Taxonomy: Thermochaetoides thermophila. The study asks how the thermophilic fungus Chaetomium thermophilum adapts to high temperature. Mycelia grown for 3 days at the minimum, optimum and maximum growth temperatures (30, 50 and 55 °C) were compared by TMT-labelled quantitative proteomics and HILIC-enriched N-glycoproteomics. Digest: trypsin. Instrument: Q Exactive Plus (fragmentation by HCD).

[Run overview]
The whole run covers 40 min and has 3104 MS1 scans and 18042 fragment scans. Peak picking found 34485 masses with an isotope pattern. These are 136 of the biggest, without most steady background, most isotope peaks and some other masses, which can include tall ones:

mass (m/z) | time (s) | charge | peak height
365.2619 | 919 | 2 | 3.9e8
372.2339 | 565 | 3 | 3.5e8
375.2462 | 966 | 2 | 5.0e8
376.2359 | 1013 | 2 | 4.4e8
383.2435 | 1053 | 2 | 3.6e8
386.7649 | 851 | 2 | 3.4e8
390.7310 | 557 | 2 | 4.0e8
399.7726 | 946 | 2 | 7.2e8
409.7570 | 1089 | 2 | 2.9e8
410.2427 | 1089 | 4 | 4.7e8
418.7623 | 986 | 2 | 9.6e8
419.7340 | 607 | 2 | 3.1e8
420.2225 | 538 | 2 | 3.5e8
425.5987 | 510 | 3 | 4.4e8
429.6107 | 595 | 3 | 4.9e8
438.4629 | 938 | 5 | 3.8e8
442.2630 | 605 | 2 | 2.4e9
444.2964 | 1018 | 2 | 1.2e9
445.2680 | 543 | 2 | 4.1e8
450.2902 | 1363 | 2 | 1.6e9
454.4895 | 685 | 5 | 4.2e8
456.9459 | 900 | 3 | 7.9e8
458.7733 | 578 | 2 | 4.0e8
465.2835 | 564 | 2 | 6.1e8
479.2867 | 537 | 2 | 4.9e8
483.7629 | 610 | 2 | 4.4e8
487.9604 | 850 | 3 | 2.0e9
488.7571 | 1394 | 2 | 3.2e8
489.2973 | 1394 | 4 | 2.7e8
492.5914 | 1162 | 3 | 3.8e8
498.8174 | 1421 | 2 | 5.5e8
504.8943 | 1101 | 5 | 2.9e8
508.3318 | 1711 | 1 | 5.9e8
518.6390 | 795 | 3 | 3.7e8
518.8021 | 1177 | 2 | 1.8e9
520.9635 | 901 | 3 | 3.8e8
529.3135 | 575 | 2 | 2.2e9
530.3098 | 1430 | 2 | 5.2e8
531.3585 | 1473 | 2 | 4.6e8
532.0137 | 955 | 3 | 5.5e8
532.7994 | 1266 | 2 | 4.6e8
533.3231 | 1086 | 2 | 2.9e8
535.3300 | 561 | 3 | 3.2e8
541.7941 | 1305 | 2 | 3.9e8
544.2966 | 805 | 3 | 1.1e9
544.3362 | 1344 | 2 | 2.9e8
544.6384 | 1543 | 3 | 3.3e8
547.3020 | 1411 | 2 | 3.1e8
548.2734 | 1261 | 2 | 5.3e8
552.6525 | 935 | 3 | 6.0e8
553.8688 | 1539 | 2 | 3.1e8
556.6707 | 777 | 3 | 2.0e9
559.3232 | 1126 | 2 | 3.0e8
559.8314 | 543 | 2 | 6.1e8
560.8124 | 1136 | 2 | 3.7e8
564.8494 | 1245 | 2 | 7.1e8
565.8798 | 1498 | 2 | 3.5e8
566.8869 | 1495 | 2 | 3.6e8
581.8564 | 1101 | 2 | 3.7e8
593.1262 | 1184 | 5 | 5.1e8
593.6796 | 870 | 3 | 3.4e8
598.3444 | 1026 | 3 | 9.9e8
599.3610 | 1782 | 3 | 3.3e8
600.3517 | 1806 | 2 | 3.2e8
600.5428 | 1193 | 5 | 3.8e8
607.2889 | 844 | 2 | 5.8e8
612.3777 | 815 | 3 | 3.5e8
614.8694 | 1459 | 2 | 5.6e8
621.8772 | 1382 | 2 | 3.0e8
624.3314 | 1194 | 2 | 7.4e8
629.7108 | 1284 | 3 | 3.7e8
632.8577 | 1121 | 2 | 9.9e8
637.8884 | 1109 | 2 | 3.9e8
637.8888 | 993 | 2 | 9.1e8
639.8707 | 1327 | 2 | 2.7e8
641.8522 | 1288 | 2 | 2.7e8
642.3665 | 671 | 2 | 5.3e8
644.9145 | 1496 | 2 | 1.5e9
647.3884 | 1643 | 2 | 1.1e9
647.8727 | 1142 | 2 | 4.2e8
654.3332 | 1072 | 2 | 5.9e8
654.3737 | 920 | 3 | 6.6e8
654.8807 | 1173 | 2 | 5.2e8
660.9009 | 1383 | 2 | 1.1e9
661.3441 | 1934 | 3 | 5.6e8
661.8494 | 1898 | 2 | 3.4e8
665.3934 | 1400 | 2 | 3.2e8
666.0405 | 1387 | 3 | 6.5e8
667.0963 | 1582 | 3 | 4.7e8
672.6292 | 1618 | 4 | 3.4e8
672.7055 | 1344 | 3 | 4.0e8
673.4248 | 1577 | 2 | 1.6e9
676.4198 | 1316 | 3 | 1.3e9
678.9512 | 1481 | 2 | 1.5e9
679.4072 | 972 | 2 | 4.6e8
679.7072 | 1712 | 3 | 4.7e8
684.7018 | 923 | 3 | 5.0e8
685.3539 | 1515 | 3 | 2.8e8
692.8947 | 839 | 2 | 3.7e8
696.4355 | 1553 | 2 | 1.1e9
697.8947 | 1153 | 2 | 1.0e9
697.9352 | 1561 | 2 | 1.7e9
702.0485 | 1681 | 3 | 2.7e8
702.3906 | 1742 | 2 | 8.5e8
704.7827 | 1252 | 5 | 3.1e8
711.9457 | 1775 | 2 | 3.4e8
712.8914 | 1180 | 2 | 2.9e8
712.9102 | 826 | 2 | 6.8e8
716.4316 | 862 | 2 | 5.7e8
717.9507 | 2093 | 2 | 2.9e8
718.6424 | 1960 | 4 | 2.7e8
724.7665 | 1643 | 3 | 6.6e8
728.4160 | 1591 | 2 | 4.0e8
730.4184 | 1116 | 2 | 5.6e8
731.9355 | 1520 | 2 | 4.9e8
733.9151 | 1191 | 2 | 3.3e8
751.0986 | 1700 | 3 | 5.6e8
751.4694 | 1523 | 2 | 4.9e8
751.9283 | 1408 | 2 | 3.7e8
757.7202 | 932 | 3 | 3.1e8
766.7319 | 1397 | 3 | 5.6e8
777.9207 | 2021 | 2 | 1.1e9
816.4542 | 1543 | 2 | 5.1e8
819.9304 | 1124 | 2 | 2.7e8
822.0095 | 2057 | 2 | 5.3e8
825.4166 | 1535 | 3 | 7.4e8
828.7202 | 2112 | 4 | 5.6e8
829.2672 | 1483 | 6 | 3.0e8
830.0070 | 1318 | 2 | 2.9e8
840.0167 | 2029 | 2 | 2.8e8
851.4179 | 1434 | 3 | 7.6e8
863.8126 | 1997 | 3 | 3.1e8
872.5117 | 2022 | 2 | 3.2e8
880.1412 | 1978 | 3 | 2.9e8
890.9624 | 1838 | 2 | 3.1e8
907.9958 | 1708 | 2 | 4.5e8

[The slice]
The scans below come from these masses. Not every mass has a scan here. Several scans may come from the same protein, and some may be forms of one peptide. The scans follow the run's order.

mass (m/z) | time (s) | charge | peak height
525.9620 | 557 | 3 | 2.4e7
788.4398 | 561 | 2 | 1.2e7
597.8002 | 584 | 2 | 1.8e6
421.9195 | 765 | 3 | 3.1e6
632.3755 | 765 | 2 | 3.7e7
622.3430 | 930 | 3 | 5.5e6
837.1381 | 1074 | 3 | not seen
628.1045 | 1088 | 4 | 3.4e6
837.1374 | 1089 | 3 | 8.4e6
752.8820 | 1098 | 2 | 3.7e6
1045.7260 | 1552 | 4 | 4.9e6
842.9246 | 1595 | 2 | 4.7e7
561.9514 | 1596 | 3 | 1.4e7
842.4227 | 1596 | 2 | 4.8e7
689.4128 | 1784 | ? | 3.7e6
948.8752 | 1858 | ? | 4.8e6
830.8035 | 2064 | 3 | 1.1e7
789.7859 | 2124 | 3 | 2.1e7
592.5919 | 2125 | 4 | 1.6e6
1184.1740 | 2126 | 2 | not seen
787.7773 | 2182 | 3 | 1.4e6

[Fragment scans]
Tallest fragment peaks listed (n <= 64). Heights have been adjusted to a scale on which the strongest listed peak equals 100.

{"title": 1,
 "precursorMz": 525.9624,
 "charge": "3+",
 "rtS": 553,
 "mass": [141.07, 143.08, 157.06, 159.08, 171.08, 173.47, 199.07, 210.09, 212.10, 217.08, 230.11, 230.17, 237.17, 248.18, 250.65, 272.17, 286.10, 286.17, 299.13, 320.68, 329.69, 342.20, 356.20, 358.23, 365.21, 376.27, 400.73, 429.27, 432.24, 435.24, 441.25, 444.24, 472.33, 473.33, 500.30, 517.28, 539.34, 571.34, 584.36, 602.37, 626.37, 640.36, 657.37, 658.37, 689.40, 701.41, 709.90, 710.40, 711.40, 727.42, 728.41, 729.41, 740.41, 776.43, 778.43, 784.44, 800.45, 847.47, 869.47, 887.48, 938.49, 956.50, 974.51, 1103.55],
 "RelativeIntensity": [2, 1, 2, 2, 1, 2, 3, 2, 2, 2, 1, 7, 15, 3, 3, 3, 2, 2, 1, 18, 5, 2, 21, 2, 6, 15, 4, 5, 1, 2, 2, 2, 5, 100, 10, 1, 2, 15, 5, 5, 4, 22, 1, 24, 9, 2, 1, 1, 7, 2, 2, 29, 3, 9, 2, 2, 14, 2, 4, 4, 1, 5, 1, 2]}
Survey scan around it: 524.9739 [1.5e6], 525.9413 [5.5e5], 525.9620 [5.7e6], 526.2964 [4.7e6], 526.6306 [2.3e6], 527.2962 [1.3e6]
Matched peaks: y1+ +K[+229.1629] at 376.27; y2+ +P at 473.33; y2++ at 237.17; y3+ +E at 602.37; y4+ +S at 689.40; y5+ +S at 776.43; y6+ +A at 847.47; b1+ +[+229.1629]-Q at 358.23; b2+ +A at 429.27; b3+ +A at 500.30; b4+ +A at 571.34; b5+ +S at 658.37; b6+ +A at 729.41; b7+ +A at 800.45; b8+ +S at 887.48; b9+ +S at 974.51; b10+ +E at 1103.55; y3-H2O+ at 584.36; b5-H2O+ at 640.36; b6-H2O+ at 711.40; b8-H2O+ at 869.47; b9-H2O+ at 956.50; a6+ at 701.41; int AS-H2O at 141.07; int AA at 143.08; int AS at 159.08; int SE-H2O at 199.07; int AAS-H2O at 212.10; int SE at 217.08; int AAS at 230.11; cleaved tag at 230.17
Proposed peptide: [+229.1629]-QAAASAASSEPK[+229.1629] - 99%
From: NADH-cytochrome b5 reductase (CTHT_0060350, G0SF05, Chaetomium thermophilum)

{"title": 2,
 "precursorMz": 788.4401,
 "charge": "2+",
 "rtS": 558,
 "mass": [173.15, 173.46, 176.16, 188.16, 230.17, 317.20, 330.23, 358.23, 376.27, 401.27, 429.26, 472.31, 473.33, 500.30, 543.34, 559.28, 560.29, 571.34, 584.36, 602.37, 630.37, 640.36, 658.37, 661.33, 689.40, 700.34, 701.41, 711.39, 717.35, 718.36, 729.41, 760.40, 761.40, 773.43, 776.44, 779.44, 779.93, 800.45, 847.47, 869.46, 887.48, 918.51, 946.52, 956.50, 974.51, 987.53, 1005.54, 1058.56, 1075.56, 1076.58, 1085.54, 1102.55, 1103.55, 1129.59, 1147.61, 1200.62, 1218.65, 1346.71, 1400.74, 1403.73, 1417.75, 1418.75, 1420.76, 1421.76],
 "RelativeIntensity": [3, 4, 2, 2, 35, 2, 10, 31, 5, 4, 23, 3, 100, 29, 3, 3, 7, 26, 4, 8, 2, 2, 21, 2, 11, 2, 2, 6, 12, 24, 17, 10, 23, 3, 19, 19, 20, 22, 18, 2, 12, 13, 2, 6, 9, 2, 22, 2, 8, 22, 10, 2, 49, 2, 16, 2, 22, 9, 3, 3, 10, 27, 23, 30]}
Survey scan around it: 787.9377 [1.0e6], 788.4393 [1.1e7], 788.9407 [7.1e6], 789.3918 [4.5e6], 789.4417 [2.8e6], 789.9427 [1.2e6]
The same neutral mass as scan 1, at another charge and at about the same time. The peaks in common include scan 1's b9+, b10+, y1+, y2+, y3+, y4+, y5+ and y6+.
Matched peaks: y1+ +K[+229.1629] at 376.27; y2+ +P at 473.33; y3+ +E at 602.37; y4+ +S at 689.40; y5+ +S at 776.44; y6+ +A at 847.47; y7+ +A at 918.51; y8+ +S at 1005.54; y9+ +A at 1076.58; y10+ +A at 1147.61; y11+ +A at 1218.65; b1+ +[+229.1629]-Q at 358.23; b2+ +A at 429.26; b3+ +A at 500.30; b4+ +A at 571.34; b5+ +S at 658.37; b6+ +A at 729.41; b7+ +A at 800.45; b8+ +S at 887.48; b9+ +S at 974.51; b10+ +E at 1103.55; y3-H2O+ at 584.36; y8-H2O+ at 987.53; y9-H2O+ at 1058.56; y10-H2O+ at 1129.59; b5-H2O+ at 640.36; b6-H2O+ at 711.39; b8-H2O+ at 869.46; b9-H2O+ at 956.50; b10-H2O+ at 1085.54; a1+ at 330.23; a2+ at 401.27; a3+ at 472.31; a4+ at 543.34; a5+ at 630.37; a6+ at 701.41; a9+ at 946.52; a10+ at 1075.56; precursor-H2O++ at 779.44; precursor-NH3++ at 779.93; cleaved tag at 230.17
Proposed peptide: [+229.1629]-QAAASAASSEPK[+229.1629] - 99%
From: NADH-cytochrome b5 reductase (CTHT_0060350, G0SF05, Chaetomium thermophilum)

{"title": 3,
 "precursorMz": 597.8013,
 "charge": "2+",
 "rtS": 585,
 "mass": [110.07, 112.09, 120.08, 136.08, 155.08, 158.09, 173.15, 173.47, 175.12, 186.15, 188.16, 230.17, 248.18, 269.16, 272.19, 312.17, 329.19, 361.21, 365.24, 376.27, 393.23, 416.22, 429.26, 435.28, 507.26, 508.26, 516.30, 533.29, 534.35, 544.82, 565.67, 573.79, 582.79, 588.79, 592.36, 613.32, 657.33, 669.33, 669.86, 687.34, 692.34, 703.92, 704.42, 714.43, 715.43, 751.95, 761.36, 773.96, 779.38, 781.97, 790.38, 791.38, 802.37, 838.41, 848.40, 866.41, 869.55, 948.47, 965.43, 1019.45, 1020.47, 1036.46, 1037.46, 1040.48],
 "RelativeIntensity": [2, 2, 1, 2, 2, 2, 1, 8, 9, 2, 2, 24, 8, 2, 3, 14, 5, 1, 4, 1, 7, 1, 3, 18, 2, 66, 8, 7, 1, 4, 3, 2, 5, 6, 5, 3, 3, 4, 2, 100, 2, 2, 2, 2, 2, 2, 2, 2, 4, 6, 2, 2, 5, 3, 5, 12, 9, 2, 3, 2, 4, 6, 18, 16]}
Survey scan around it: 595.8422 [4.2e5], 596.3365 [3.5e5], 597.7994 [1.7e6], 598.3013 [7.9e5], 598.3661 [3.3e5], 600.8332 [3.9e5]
Matched peaks: y1+ +R at 175.12; y3+ +PG at 329.19; y4+ +S at 416.22; y7+ +PSS at 687.34; y8+ +D at 802.37; b1+ +[+229.1629]-Y at 393.23; b2+ +D at 508.26; b4+ +PS at 692.34; b5+ +S at 779.38; b6+ +S at 866.41; b8+ +PG at 1020.47; y1-NH3+ at 158.09; y3-NH3+ at 312.17; y7-H2O+ at 669.33; b5-H2O+ at 761.36; b6-H2O+ at 848.40; a1+ at 365.24; a6+ at 838.41; precursor-H2O++ at 588.79; int PG at 155.08; Imm-R-NH3 at 112.09; Imm-Y at 136.08; cleaved tag at 230.17
Proposed peptide: [+229.1629]-YDPSSSPGR - 99%
From: DNA replication licensing factor MCM4 (CTHT_0057150, G0SCG6, Chaetomium thermophilum)

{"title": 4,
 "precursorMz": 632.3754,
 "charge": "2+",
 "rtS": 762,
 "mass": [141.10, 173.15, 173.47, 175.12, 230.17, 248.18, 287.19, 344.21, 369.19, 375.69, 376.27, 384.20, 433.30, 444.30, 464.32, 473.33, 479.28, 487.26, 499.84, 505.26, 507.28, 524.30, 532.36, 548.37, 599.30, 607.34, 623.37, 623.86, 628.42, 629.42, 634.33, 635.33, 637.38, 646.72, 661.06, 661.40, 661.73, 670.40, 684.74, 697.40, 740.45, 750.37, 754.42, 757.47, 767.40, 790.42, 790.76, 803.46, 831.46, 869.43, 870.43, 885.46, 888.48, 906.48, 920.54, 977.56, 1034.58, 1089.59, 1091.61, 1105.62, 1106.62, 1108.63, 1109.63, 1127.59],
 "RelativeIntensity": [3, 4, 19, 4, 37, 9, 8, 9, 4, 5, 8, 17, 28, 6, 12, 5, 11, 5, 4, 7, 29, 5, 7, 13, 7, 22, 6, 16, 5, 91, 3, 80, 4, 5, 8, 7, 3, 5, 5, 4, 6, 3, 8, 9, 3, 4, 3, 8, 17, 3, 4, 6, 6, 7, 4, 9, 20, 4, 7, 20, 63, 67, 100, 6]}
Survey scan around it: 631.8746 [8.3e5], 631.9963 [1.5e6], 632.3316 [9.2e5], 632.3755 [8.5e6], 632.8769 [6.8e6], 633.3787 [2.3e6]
Matched peaks: y1+ +K[+229.1629] at 376.27; y2+ +G at 433.30; y3+ +V at 532.36; y4+ +P at 629.42; y5+ +Q at 757.47; y6+ +Y at 920.54; y7+ +G at 977.56; b1+ +[+229.1629]-G at 287.19; b2+ +G at 344.21; b3+ +Y at 507.28; b4+ +Q at 635.33; b6+ +PV at 831.46; b7+ +G at 888.48; y5-NH3+ at 740.45; a3+ at 479.28; a4+ at 607.34; a6+ at 803.46; precursor-H2O++ at 623.37; precursor-NH3++ at 623.86; cleaved tag at 230.17
Proposed peptide: [+229.1629]-GGYQPVGK[+229.1629] - 99%
From: Putative actin binding protein (CTHT_0059400, G0SER2, Chaetomium thermophilum)

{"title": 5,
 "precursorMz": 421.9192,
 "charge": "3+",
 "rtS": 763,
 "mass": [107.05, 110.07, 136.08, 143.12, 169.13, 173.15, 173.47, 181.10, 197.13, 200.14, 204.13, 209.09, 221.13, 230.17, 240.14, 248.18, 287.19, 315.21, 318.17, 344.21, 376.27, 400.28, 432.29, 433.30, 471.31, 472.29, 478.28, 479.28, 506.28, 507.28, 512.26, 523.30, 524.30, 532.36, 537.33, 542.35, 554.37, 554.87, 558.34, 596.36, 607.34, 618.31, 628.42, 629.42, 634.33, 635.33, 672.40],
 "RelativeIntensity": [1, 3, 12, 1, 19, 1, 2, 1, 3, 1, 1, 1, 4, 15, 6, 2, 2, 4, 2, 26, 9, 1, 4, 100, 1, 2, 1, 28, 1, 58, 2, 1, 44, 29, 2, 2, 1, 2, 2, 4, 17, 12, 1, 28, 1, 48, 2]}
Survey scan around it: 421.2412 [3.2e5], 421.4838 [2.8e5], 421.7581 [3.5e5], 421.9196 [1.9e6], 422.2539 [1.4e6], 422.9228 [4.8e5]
The same neutral mass as scan 4, in a different charge state and at about the same time. Shared peaks include scan 4's b1+, b2+, b3+, b4+, y1+, y2+, y3+ and y4+.
Matched peaks: y1+ +K[+229.1629] at 376.27; y2+ +G at 433.30; y3+ +V at 532.36; y4+ +P at 629.42; y4++ at 315.21; b1+ +[+229.1629]-G at 287.19; b2+ +G at 344.21; b3+ +Y at 507.28; b4+ +Q at 635.33; b4-NH3+ at 618.31; a3+ at 479.28; a4+ at 607.34; int PV-CO at 169.13; int PV at 197.13; Imm-Y at 136.08; cleaved tag at 230.17
Proposed peptide: [+229.1629]-GGYQPVGK[+229.1629] - 99%
From: Putative actin binding protein (CTHT_0059400, G0SER2, Chaetomium thermophilum)

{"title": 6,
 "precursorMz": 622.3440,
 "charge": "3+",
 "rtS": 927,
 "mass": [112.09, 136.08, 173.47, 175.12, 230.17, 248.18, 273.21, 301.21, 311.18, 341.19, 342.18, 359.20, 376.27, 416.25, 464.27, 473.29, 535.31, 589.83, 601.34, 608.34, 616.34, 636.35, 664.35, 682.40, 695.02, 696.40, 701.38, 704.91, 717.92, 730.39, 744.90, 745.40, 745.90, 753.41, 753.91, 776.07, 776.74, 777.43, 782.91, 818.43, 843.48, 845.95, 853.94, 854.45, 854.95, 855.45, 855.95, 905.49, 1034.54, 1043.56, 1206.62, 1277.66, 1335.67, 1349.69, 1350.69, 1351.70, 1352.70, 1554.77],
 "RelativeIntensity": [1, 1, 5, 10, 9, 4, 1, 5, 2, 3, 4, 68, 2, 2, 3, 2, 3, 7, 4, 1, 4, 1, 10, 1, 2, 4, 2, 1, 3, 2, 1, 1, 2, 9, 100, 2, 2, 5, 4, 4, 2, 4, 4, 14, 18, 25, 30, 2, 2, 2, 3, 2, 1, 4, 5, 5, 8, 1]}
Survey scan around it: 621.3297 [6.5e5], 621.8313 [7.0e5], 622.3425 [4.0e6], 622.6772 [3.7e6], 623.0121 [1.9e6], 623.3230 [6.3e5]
Matched peaks: y1+ +R at 175.12; y3+ +PS at 359.20; y5++ +K[+229.1629]D at 416.25; y8++ +LQE at 601.34; y10++ +AE at 701.38; y11++ +Y at 782.91; b1+ +[+229.1629]-A at 301.21; b2+ +Y at 464.27; b3+ +A at 535.31; b4+ +E at 664.35; b5+ +L at 777.43; b6+ +Q at 905.49; b7+ +E at 1034.54; b8++ +K[+229.1629] at 696.40; b9++ +D at 753.91; b11++ +PS at 845.95; y3-H2O+ at 341.19; y3-NH3+ at 342.18; b9-NH3++ at 745.40; a1+ at 273.21; a4+ at 636.35; precursor-H2O+++ at 616.34; int K[+229.1629]D at 473.29; int QEK[+229.1629]D at 730.39; Imm-R-NH3 at 112.09; Imm-Y at 136.08; cleaved tag at 230.17; b9-NH3++ isotope at 745.90
Proposed peptide: [+229.1629]-AYAELQEK[+229.1629]DPSR - 99%
From: DJ-1/PfpI domain-containing protein (CTHT_0033250, G0S5K2, Chaetomium thermophilum)

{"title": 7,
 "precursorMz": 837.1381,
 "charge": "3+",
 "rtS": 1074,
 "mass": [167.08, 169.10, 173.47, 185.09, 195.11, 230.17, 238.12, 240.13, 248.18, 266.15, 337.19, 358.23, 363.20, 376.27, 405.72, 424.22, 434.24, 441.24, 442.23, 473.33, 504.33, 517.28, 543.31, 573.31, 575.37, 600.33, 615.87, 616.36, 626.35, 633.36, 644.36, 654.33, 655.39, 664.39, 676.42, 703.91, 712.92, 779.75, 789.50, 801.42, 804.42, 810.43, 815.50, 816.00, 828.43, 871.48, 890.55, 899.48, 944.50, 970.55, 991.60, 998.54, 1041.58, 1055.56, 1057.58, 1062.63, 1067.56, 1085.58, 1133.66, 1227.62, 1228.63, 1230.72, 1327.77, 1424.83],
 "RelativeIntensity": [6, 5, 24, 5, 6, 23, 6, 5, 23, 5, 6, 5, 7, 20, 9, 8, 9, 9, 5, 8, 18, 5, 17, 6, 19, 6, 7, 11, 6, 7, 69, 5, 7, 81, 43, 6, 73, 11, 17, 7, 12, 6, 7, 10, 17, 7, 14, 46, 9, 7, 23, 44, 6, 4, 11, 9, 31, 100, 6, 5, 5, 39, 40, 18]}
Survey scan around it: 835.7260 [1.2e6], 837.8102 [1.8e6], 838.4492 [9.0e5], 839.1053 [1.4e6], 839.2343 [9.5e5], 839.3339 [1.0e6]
Matched peaks: y1+ +K[+229.1629] at 376.27; y2+ +Q at 504.33; y3+ +A at 575.37; y4+ +T at 676.42; y5+ +I at 789.50; y6+ +T at 890.55; y7+ +T at 991.60; y8+ +A at 1062.63; y9+ +A at 1133.66; y10+ +P at 1230.72; y10++ at 615.87; y11+ +P at 1327.77; y11++ at 664.39; y12+ +P at 1424.83; y12++ at 712.92; b1+ +[+229.1629]-Q at 358.23; b4+ +GGA at 543.31; b5+ +T at 644.36; b7+ +PS at 828.43; b8+ +A at 899.48; b9+ +V at 998.54; b10+ +S at 1085.58; y11-H2O++ at 655.39; y12-H2O++ at 703.91; b5-H2O+ at 626.35; b7-H2O+ at 810.43; b10-H2O+ at 1067.56; a5+ at 616.36; a8+ at 871.48; a9+ at 970.55; a10+ at 1057.58; int PS-H2O at 167.08; int PA at 169.10; int PS at 185.09; int PP at 195.11; int PAA at 240.13; int PPA at 266.15; int PPAA at 337.19; int PPPA at 363.20; int PPPAA at 434.24; int PSAVS at 442.23; cleaved tag at 230.17
Proposed peptide: [+229.1629]-QGGATPSAVSPPPAATTITAQK[+229.1629] - 99%
From: Putative actin binding protein (CTHT_0059400, G0SER2, Chaetomium thermophilum)

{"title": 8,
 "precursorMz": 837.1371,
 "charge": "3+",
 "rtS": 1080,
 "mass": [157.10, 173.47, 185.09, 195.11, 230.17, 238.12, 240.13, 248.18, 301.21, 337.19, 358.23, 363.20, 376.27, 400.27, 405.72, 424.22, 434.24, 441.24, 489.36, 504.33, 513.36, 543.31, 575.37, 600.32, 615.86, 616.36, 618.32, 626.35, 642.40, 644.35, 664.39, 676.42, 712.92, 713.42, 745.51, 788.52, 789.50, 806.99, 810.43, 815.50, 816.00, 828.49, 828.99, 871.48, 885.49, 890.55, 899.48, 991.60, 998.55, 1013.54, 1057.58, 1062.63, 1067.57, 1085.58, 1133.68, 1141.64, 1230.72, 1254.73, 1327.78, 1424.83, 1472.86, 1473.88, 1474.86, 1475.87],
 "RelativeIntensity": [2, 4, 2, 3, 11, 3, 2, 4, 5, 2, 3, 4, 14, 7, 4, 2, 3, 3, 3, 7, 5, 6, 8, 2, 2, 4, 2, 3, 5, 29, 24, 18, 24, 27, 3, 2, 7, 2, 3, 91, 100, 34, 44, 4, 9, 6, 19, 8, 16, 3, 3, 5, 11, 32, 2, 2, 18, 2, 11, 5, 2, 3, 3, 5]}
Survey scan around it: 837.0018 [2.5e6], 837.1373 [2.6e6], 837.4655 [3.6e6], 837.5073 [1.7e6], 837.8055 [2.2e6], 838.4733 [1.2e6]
Same precursor as scan 7 and at about the same time. Shared peaks include scan 7's y8+, y9+, y10+, y10++, y11+, y11++, y12+ and y12++.
Matched peaks: y1+ +K[+229.1629] at 376.27; y2+ +Q at 504.33; y3+ +A at 575.37; y4+ +T at 676.42; y5+ +I at 789.50; y6+ +T at 890.55; y7+ +T at 991.60; y8+ +A at 1062.63; y9+ +A at 1133.68; y10+ +P at 1230.72; y10++ at 615.86; y11+ +P at 1327.78; y11++ at 664.39; y12+ +P at 1424.83; y12++ at 712.92; b1+ +[+229.1629]-Q at 358.23; b4+ +GGA at 543.31; b5+ +T at 644.35; b8+ +PSA at 899.48; b9+ +V at 998.55; b10+ +S at 1085.58; b5-H2O+ at 626.35; b7-H2O+ at 810.43; b10-H2O+ at 1067.57; a5+ at 616.36; a8+ at 871.48; a10+ at 1057.58; int PAA at 240.13; int PPAA at 337.19; int PPPA at 363.20; int PPPAA at 434.24; cleaved tag at 230.17; y12++ isotope at 713.42
Proposed peptide: [+229.1629]-QGGATPSAVSPPPAATTITAQK[+229.1629] - 99%
From: Putative actin binding protein (CTHT_0059400, G0SER2, Chaetomium thermophilum)

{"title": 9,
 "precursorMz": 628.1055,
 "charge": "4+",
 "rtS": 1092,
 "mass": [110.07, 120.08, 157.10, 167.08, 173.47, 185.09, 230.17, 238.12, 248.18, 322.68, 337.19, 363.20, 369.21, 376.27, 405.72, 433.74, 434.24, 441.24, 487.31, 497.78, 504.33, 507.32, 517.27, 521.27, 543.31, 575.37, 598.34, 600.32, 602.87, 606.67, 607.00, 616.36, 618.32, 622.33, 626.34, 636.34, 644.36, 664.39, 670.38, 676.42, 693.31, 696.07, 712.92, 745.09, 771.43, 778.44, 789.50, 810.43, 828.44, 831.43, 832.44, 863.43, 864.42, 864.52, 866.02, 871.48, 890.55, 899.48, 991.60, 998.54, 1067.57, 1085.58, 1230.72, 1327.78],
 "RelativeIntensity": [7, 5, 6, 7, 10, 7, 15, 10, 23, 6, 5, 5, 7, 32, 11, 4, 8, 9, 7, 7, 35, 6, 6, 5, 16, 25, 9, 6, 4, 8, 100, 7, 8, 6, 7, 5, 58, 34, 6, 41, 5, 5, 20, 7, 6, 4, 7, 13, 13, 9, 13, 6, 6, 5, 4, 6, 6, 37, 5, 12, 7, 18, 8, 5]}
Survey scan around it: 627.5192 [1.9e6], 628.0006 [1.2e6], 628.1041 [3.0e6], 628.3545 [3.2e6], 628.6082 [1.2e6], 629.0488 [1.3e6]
The same neutral mass as scan 7, in a different charge state and at about the same time. Shared peaks include that scan's y4+, y5+, y6+, y7+, y10+, y11+, y11++ and y12++.
Matched peaks: y1+ +K[+229.1629] at 376.27; y2+ +Q at 504.33; y3+ +A at 575.37; y4+ +T at 676.42; y5+ +I at 789.50; y6+ +T at 890.55; y7+ +T at 991.60; y10+ +PAA at 1230.72; y11+ +P at 1327.78; y11++ at 664.39; y12++ +P at 712.92; b4+ at 543.31; b5+ +T at 644.36; b7+ +PS at 828.44; b8+ +A at 899.48; b9+ +V at 998.54; b10+ +S at 1085.58; y2-NH3+ at 487.31; b5-H2O+ at 626.34; b7-H2O+ at 810.43; b10-H2O+ at 1067.57; a5+ at 616.36; a8+ at 871.48; int PS-CO at 157.10; int PS-H2O at 167.08; int PS at 185.09; int PPAA at 337.19; int PPPA at 363.20; int PPPAA at 434.24; cleaved tag at 230.17
Proposed peptide: [+229.1629]-QGGATPSAVSPPPAATTITAQK[+229.1629] - 99%
From: Putative actin binding protein (CTHT_0059400, G0SER2, Chaetomium thermophilum)

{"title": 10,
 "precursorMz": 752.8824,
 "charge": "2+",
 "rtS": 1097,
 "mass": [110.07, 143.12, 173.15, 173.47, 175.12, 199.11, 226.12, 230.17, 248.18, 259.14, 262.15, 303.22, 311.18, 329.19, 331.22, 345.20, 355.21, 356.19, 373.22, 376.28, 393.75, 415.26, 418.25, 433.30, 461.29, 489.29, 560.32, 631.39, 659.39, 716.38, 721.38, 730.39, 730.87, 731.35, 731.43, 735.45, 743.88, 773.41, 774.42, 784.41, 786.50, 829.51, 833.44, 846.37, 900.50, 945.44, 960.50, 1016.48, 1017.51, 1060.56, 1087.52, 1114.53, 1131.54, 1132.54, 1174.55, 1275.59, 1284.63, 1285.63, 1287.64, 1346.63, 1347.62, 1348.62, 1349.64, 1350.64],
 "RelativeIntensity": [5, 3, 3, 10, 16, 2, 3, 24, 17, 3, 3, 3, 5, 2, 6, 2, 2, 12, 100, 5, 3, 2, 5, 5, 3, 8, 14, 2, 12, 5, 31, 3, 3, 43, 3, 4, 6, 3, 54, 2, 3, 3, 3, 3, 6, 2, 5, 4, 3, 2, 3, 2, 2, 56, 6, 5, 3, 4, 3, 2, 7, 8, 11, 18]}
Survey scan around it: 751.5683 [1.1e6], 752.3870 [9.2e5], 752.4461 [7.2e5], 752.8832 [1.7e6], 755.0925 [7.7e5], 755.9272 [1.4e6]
Matched peaks: y1+ +R at 175.12; y3+ +PT at 373.22; y6+ +WGD at 731.35; y7+ +D at 846.37; y8+ +V at 945.44; y9+ +A at 1016.48; y10+ +A at 1087.52; y11+ +S at 1174.55; b1+ +[+229.1629]-T at 331.22; b2+ +S at 418.25; b3+ +A at 489.29; b4+ +A at 560.32; b5+ +V at 659.39; b6+ +D at 774.42; b7+ +W at 960.50; b8+ +G at 1017.51; b9+ +D at 1132.54; y2-NH3+ at 259.14; y3-H2O+ at 355.21; y3-NH3+ at 356.19; b9-H2O+ at 1114.53; a1+ at 303.22; a3+ at 461.29; a5+ at 631.39; precursor-H2O++ at 743.88; int PT at 199.11; cleaved tag at 230.17
Proposed peptide: [+229.1629]-TSAAVDWGDPTR - 99%
From: Exonuclease domain-containing protein (CTHT_0008960, G0S071, Chaetomium thermophilum)

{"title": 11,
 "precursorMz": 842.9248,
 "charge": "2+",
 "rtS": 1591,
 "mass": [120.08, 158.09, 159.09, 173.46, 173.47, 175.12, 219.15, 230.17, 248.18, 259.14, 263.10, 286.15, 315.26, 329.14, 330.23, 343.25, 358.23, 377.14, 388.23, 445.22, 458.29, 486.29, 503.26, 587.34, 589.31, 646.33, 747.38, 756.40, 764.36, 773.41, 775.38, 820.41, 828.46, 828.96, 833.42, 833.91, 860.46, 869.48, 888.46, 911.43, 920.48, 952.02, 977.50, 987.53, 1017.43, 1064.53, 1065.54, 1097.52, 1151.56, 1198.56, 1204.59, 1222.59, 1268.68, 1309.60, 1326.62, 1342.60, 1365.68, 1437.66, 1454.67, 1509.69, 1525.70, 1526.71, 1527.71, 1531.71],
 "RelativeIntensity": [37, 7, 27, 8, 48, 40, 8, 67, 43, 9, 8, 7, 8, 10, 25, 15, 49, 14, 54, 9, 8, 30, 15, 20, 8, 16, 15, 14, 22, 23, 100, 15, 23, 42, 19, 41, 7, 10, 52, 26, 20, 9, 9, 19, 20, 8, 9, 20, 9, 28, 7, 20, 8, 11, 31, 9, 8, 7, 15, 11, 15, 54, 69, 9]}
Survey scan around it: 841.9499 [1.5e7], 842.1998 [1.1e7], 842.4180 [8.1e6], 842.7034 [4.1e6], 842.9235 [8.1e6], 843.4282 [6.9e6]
Matched peaks: y1+ +R at 175.12; y7+ at 764.36; y8+ +F at 911.43; y9+ +W at 1097.52; y10+ +T at 1198.56; y11+ +Q at 1326.62; b1+ +[+229.1629]-Q at 358.23; b2+ +Q at 486.29; b3+ +T at 587.34; b4+ +W at 773.41; b5+ +F at 920.48; b6+ +G at 977.50; b7+ +S at 1064.53; b8+ +S at 1151.56; b9+ +A at 1222.59; y1-NH3+ at 158.09; y2-NH3+ at 259.14; y3-NH3+ at 445.22; y11-NH3+ at 1309.60; b9-H2O+ at 1204.59; a1+ at 330.23; a2+ at 458.29; precursor-H2O++ at 833.42; precursor-NH3++ at 833.91; Imm-F at 120.08; Imm-W at 159.09; cleaved tag at 230.17; b7+ isotope at 1065.54
Proposed peptide: [+229.1629]-QQTWFGSSAWTR picked at isotope +1 - 99%
From: Succinate dehydrogenase cytochrome-like protein (CTHT_0027650, G0S771, Chaetomium thermophilum)

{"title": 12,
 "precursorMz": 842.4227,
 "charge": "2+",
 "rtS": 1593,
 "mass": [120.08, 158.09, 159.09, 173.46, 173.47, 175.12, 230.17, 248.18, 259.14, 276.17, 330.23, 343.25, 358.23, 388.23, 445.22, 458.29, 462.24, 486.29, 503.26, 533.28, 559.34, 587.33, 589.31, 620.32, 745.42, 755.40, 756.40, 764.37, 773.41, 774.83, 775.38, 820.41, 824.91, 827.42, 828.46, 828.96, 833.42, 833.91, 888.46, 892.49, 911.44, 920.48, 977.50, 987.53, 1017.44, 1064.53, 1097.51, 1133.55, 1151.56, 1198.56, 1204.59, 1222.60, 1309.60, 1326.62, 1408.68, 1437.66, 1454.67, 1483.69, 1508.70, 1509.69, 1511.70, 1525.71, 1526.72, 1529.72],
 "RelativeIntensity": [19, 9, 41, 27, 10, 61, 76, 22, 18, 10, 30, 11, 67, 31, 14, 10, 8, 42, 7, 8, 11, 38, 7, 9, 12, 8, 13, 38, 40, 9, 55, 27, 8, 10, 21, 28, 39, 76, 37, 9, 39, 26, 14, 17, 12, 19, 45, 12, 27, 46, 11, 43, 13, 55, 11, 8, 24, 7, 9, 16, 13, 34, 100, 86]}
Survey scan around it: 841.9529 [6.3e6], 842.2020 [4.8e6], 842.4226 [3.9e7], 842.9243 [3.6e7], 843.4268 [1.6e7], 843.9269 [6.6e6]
Matched peaks: y1+ +R at 175.12; y2+ +T at 276.17; y3+ +W at 462.24; y4+ +A at 533.28; y5+ +S at 620.32; y7+ +GS at 764.37; y8+ +F at 911.44; y9+ +W at 1097.51; y10+ +T at 1198.56; y11+ +Q at 1326.62; b1+ +[+229.1629]-Q at 358.23; b2+ +Q at 486.29; b3+ +T at 587.33; b4+ +W at 773.41; b5+ +F at 920.48; b6+ +G at 977.50; b7+ +S at 1064.53; b8+ +S at 1151.56; b9+ +A at 1222.60; b10+ +W at 1408.68; y1-NH3+ at 158.09; y2-NH3+ at 259.14; y3-NH3+ at 445.22; y11-NH3+ at 1309.60; b4-H2O+ at 755.40; b8-H2O+ at 1133.55; b9-H2O+ at 1204.59; a1+ at 330.23; a2+ at 458.29; a3+ at 559.34; a4+ at 745.42; a5+ at 892.49; precursor-H2O++ at 833.42; precursor-NH3++ at 833.91; Imm-F at 120.08; Imm-W at 159.09; cleaved tag at 230.17
Proposed peptide: [+229.1629]-QQTWFGSSAWTR - 99%
From: Succinate dehydrogenase cytochrome-like protein (CTHT_0027650, G0S771, Chaetomium thermophilum)

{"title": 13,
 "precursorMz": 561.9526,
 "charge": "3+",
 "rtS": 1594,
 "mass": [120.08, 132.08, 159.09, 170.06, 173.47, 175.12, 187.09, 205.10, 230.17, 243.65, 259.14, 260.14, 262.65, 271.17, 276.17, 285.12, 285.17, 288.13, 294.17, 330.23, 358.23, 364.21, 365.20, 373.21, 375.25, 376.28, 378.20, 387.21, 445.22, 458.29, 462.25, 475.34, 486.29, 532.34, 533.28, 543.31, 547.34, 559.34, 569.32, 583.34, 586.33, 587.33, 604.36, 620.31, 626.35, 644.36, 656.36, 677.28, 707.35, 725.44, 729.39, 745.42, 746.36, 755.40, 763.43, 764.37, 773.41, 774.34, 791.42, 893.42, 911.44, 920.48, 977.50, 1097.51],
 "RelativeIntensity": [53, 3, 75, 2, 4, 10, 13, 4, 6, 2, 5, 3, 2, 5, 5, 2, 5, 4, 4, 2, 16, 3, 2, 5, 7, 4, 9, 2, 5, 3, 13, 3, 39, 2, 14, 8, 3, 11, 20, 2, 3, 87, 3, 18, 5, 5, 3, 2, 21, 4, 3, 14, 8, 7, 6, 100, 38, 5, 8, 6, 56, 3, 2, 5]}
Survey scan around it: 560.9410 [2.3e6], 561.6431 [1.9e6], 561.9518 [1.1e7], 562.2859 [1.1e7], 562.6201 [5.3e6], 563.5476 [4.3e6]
Same neutral mass as scan 12, in a different charge state and at about the same time. Recurring here: that scan's y1+, y2+, y3+, y4+, y5+, y7+, y8+ and y9+.
Matched peaks: y1+ +R at 175.12; y2+ +T at 276.17; y3+ +W at 462.25; y4+ +A at 533.28; y5+ +S at 620.31; y6+ +S at 707.35; y7+ +G at 764.37; y8+ +F at 911.44; y9+ +W at 1097.51; b1+ +[+229.1629]-Q at 358.23; b2+ +Q at 486.29; b3+ +T at 587.33; b4+ +W at 773.41; b5+ +F at 920.48; b6+ +G at 977.50; y2-NH3+ at 259.14; y3-NH3+ at 445.22; y7-H2O+ at 746.36; y8-H2O+ at 893.42; b3-H2O+ at 569.32; b4-H2O+ at 755.40; a1+ at 330.23; a2+ at 458.29; a3+ at 559.34; a4+ at 745.42; int FG at 205.10; int TW-CO at 260.14; int TW at 288.13; Imm-F at 120.08; Imm-W at 159.09; cleaved tag at 230.17
Proposed peptide: [+229.1629]-QQTWFGSSAWTR - 99%
From: Succinate dehydrogenase cytochrome-like protein (CTHT_0027650, G0S771, Chaetomium thermophilum)

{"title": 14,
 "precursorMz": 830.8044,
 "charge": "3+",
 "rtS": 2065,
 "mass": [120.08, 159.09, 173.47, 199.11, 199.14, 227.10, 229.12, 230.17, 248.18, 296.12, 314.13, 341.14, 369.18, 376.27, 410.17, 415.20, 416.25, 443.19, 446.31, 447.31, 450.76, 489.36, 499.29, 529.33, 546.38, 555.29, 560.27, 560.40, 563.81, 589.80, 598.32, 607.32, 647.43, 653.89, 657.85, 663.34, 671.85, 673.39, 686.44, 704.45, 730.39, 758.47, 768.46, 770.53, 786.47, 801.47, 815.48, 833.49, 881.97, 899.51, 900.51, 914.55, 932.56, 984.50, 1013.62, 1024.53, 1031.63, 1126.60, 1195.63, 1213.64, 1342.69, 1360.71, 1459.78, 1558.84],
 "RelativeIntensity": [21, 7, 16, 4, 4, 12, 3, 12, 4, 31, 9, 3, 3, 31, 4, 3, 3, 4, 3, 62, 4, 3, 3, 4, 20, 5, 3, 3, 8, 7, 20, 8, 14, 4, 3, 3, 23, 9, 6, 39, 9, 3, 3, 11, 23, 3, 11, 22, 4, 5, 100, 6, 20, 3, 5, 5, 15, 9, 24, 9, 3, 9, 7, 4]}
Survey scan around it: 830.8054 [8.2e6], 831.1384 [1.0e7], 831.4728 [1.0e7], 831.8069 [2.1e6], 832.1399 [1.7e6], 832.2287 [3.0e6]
Matched peaks: none made
Proposed peptide: unassigned

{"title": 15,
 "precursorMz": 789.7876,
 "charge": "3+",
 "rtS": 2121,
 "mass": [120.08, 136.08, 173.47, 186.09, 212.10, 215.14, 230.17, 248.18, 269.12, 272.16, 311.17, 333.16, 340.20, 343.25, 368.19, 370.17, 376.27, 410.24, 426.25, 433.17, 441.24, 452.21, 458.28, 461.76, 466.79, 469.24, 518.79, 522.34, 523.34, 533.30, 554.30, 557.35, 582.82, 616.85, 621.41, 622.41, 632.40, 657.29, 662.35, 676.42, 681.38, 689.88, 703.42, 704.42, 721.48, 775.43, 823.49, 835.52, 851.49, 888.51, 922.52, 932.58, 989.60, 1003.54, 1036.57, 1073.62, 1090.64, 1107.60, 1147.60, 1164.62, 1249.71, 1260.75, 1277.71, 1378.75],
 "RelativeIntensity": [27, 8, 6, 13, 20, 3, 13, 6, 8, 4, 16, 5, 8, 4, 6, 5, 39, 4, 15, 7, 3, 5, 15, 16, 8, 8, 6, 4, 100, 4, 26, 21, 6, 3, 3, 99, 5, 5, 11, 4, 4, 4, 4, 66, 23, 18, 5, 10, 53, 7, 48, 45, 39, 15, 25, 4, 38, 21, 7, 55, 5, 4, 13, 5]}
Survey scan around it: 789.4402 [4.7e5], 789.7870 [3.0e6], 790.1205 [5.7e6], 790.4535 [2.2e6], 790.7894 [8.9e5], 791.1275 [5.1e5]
Matched peaks: y1+ +K[+229.1629] at 376.27; y2+ +F at 523.34; y3+ +V at 622.41; y4+ +V at 721.48; y5+ +N at 835.52; y6+ +P at 932.58; y6++ at 466.79; y7+ +G at 989.60; y8+ +T at 1090.64; y10+ +GI at 1260.75; b1+ +[+229.1629]-L at 343.25; b2+ +D at 458.28; b3+ +V at 557.35; b4+ +F at 704.42; b5+ +F at 851.49; b6+ +A at 922.52; b7+ +N at 1036.57; b8+ +A at 1107.60; b9+ +G at 1164.62; b10+ +I at 1277.71; b11+ +T at 1378.75; y8-NH3+ at 1073.62; b9-NH3+ at 1147.60; a4+ at 676.42; a5+ at 823.49; a10+ at 1249.71; int AN at 186.09; int PN at 212.10; int IT at 215.14; int GPN at 269.12; int GIT at 272.16; int PNV at 311.17; int FAN at 333.16; int GPNV at 368.19; int TGPN at 370.17; int PNVV at 410.24; Imm-F at 120.08; cleaved tag at 230.17
Proposed peptide: [+229.1629]-LDVFFANAGITGPNVVFK[+229.1629] - 99%
From: Uncharacterized protein (CTHT_0001660, G0RZ45, Chaetomium thermophilum)

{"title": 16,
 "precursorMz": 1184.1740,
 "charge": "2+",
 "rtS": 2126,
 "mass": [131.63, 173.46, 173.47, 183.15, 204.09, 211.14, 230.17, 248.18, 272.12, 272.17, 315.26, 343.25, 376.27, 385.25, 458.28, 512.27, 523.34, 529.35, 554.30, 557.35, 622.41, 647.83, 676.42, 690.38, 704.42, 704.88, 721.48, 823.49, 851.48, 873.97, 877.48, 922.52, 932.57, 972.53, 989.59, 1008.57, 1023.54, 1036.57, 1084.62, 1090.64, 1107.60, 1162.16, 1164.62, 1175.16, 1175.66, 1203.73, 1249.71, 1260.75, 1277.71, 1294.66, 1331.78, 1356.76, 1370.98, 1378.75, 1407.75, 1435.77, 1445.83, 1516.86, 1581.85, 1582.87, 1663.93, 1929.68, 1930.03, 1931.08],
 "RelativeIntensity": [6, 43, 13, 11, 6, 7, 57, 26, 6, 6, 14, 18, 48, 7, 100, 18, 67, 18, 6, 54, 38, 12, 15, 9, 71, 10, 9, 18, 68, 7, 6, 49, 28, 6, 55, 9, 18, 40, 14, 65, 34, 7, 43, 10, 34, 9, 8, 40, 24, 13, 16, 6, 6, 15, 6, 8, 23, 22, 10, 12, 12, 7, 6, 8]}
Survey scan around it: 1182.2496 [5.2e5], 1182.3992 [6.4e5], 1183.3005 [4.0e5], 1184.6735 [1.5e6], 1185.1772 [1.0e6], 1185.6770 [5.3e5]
Same neutral mass as scan 15, at another charge and at about the same time. The peaks in common include scan 15's y1+, y2+, y3+, y4+, y6+, y7+, y8+ and y10+.
Matched peaks: y1+ +K[+229.1629] at 376.27; y2+ +F at 523.34; y3+ +V at 622.41; y4+ +V at 721.48; y6+ +PN at 932.57; y7+ +G at 989.59; y8+ +T at 1090.64; y9+ +I at 1203.73; y10+ +G at 1260.75; y11+ +A at 1331.78; y12+ +N at 1445.83; y13+ +A at 1516.86; y14+ +F at 1663.93; b1+ +[+229.1629]-L at 343.25; b2+ +D at 458.28; b3+ +V at 557.35; b4+ +F at 704.42; b5+ +F at 851.48; b6+ +A at 922.52; b7+ +N at 1036.57; b8+ +A at 1107.60; b9+ +G at 1164.62; b10+ +I at 1277.71; b11+ +T at 1378.75; b12+ +G at 1435.77; a1+ at 315.26; a3+ at 529.35; a4+ at 676.42; a5+ at 823.49; a7+ at 1008.57; a10+ at 1249.71; precursor-H2O++ at 1175.16; precursor-NH3++ at 1175.66; cleaved tag at 230.17
Proposed peptide: [+229.1629]-LDVFFANAGITGPNVVFK[+229.1629] - 99%
From: Uncharacterized protein (CTHT_0001660, G0RZ45, Chaetomium thermophilum)

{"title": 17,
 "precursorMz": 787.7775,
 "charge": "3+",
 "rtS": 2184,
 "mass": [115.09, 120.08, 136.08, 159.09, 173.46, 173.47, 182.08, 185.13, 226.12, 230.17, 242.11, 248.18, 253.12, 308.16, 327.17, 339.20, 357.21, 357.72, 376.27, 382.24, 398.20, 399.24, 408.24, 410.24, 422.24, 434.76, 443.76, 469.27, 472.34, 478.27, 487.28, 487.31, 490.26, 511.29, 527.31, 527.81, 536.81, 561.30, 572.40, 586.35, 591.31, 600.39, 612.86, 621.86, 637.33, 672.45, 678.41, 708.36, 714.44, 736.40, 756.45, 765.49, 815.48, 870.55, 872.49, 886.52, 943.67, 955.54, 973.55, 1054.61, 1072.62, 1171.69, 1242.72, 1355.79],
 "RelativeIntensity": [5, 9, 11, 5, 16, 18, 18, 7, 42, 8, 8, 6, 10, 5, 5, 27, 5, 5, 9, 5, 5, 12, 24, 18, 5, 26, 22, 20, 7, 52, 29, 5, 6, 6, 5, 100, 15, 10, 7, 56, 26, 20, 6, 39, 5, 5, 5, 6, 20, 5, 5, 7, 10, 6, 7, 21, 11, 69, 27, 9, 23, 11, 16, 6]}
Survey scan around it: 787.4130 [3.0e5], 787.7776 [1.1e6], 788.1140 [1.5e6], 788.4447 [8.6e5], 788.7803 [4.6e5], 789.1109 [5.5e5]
Matched peaks: y1+ +Y at 182.08; y2+ +A at 253.12; y5+ +PQL at 591.31; b3+ +[+229.1629]-GSI at 487.31; b4+ +I at 600.39; b5+ +N at 714.44; b6+ +T at 815.48; b7+ +A at 886.52; b8+ +S at 973.55; b9+ +V at 1072.62; b10+ +V at 1171.69; b11+ +A at 1242.72; b8-H2O+ at 955.54; b9-H2O+ at 1054.61; a4+ at 572.40; int TPQ at 327.17; int PQL at 339.20; int ASVV at 357.21; int ATPQ at 398.20; int PQLA at 410.24; Imm-Y at 136.08; cleaved tag at 230.17
Proposed peptide: [+229.1629]-GSIINTASVVALVGSATPQLAY - 99%
From: Putative short-chain protein (CTHT_0010790, G0S0P8, Chaetomium thermophilum)

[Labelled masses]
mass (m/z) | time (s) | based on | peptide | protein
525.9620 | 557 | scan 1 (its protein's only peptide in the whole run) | [+229.1629]-QAAASAASSEPK[+229.1629] | NADH-cytochrome b5 reductase (G0SF05) (rests on one peptide)
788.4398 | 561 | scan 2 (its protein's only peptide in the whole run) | [+229.1629]-QAAASAASSEPK[+229.1629] | NADH-cytochrome b5 reductase (G0SF05) (rests on one peptide)
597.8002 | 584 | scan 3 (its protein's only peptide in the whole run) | [+229.1629]-YDPSSSPGR | DNA replication licensing factor MCM4 (G0SCG6) (rests on one peptide)
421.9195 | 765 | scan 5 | [+229.1629]-GGYQPVGK[+229.1629] | Putative actin binding protein (G0SER2)
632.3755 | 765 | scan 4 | [+229.1629]-GGYQPVGK[+229.1629] | Putative actin binding protein (G0SER2)
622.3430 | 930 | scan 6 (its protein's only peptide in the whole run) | [+229.1629]-AYAELQEK[+229.1629]DPSR | DJ-1/PfpI domain-containing protein (G0S5K2) (rests on one peptide)
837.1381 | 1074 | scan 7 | [+229.1629]-QGGATPSAVSPPPAATTITAQK[+229.1629] | Putative actin binding protein (G0SER2)
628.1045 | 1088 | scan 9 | [+229.1629]-QGGATPSAVSPPPAATTITAQK[+229.1629] | Putative actin binding protein (G0SER2)
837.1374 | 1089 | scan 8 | [+229.1629]-QGGATPSAVSPPPAATTITAQK[+229.1629] | Putative actin binding protein (G0SER2)
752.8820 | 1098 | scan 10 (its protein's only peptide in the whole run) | [+229.1629]-TSAAVDWGDPTR | Exonuclease domain-containing protein (G0S071) (rests on one peptide)
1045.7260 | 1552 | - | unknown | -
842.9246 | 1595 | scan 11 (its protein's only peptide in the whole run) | [+229.1629]-QQTWFGSSAWTR picked at isotope +1 | Succinate dehydrogenase cytochrome-like protein (G0S771) (rests on one peptide)
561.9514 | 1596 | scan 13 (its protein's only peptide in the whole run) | [+229.1629]-QQTWFGSSAWTR | Succinate dehydrogenase cytochrome-like protein (G0S771) (rests on one peptide)
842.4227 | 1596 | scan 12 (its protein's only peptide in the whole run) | [+229.1629]-QQTWFGSSAWTR | Succinate dehydrogenase cytochrome-like protein (G0S771) (rests on one peptide)
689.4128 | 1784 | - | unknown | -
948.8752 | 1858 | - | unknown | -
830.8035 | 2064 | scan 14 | unknown | -
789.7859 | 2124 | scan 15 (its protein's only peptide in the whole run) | [+229.1629]-LDVFFANAGITGPNVVFK[+229.1629] | Uncharacterized protein (G0RZ45) (rests on one peptide)
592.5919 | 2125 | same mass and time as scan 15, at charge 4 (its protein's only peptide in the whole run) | [+229.1629]-LDVFFANAGITGPNVVFK[+229.1629] | Uncharacterized protein (G0RZ45) (rests on one peptide)
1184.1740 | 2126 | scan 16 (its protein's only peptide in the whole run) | [+229.1629]-LDVFFANAGITGPNVVFK[+229.1629] | Uncharacterized protein (G0RZ45) (rests on one peptide)
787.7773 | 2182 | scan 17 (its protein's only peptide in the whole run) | [+229.1629]-GSIINTASVVALVGSATPQLAY | Putative short-chain protein (G0S0P8) (rests on one peptide)

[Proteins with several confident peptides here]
- Scans 4, 5, 7, 8 and 9: 2 peptides of Putative actin binding protein (CTHT_0059400, G0SER2, Chaetomium thermophilum). These scans cover residues 264-271 and 402-423 of its 789 residues.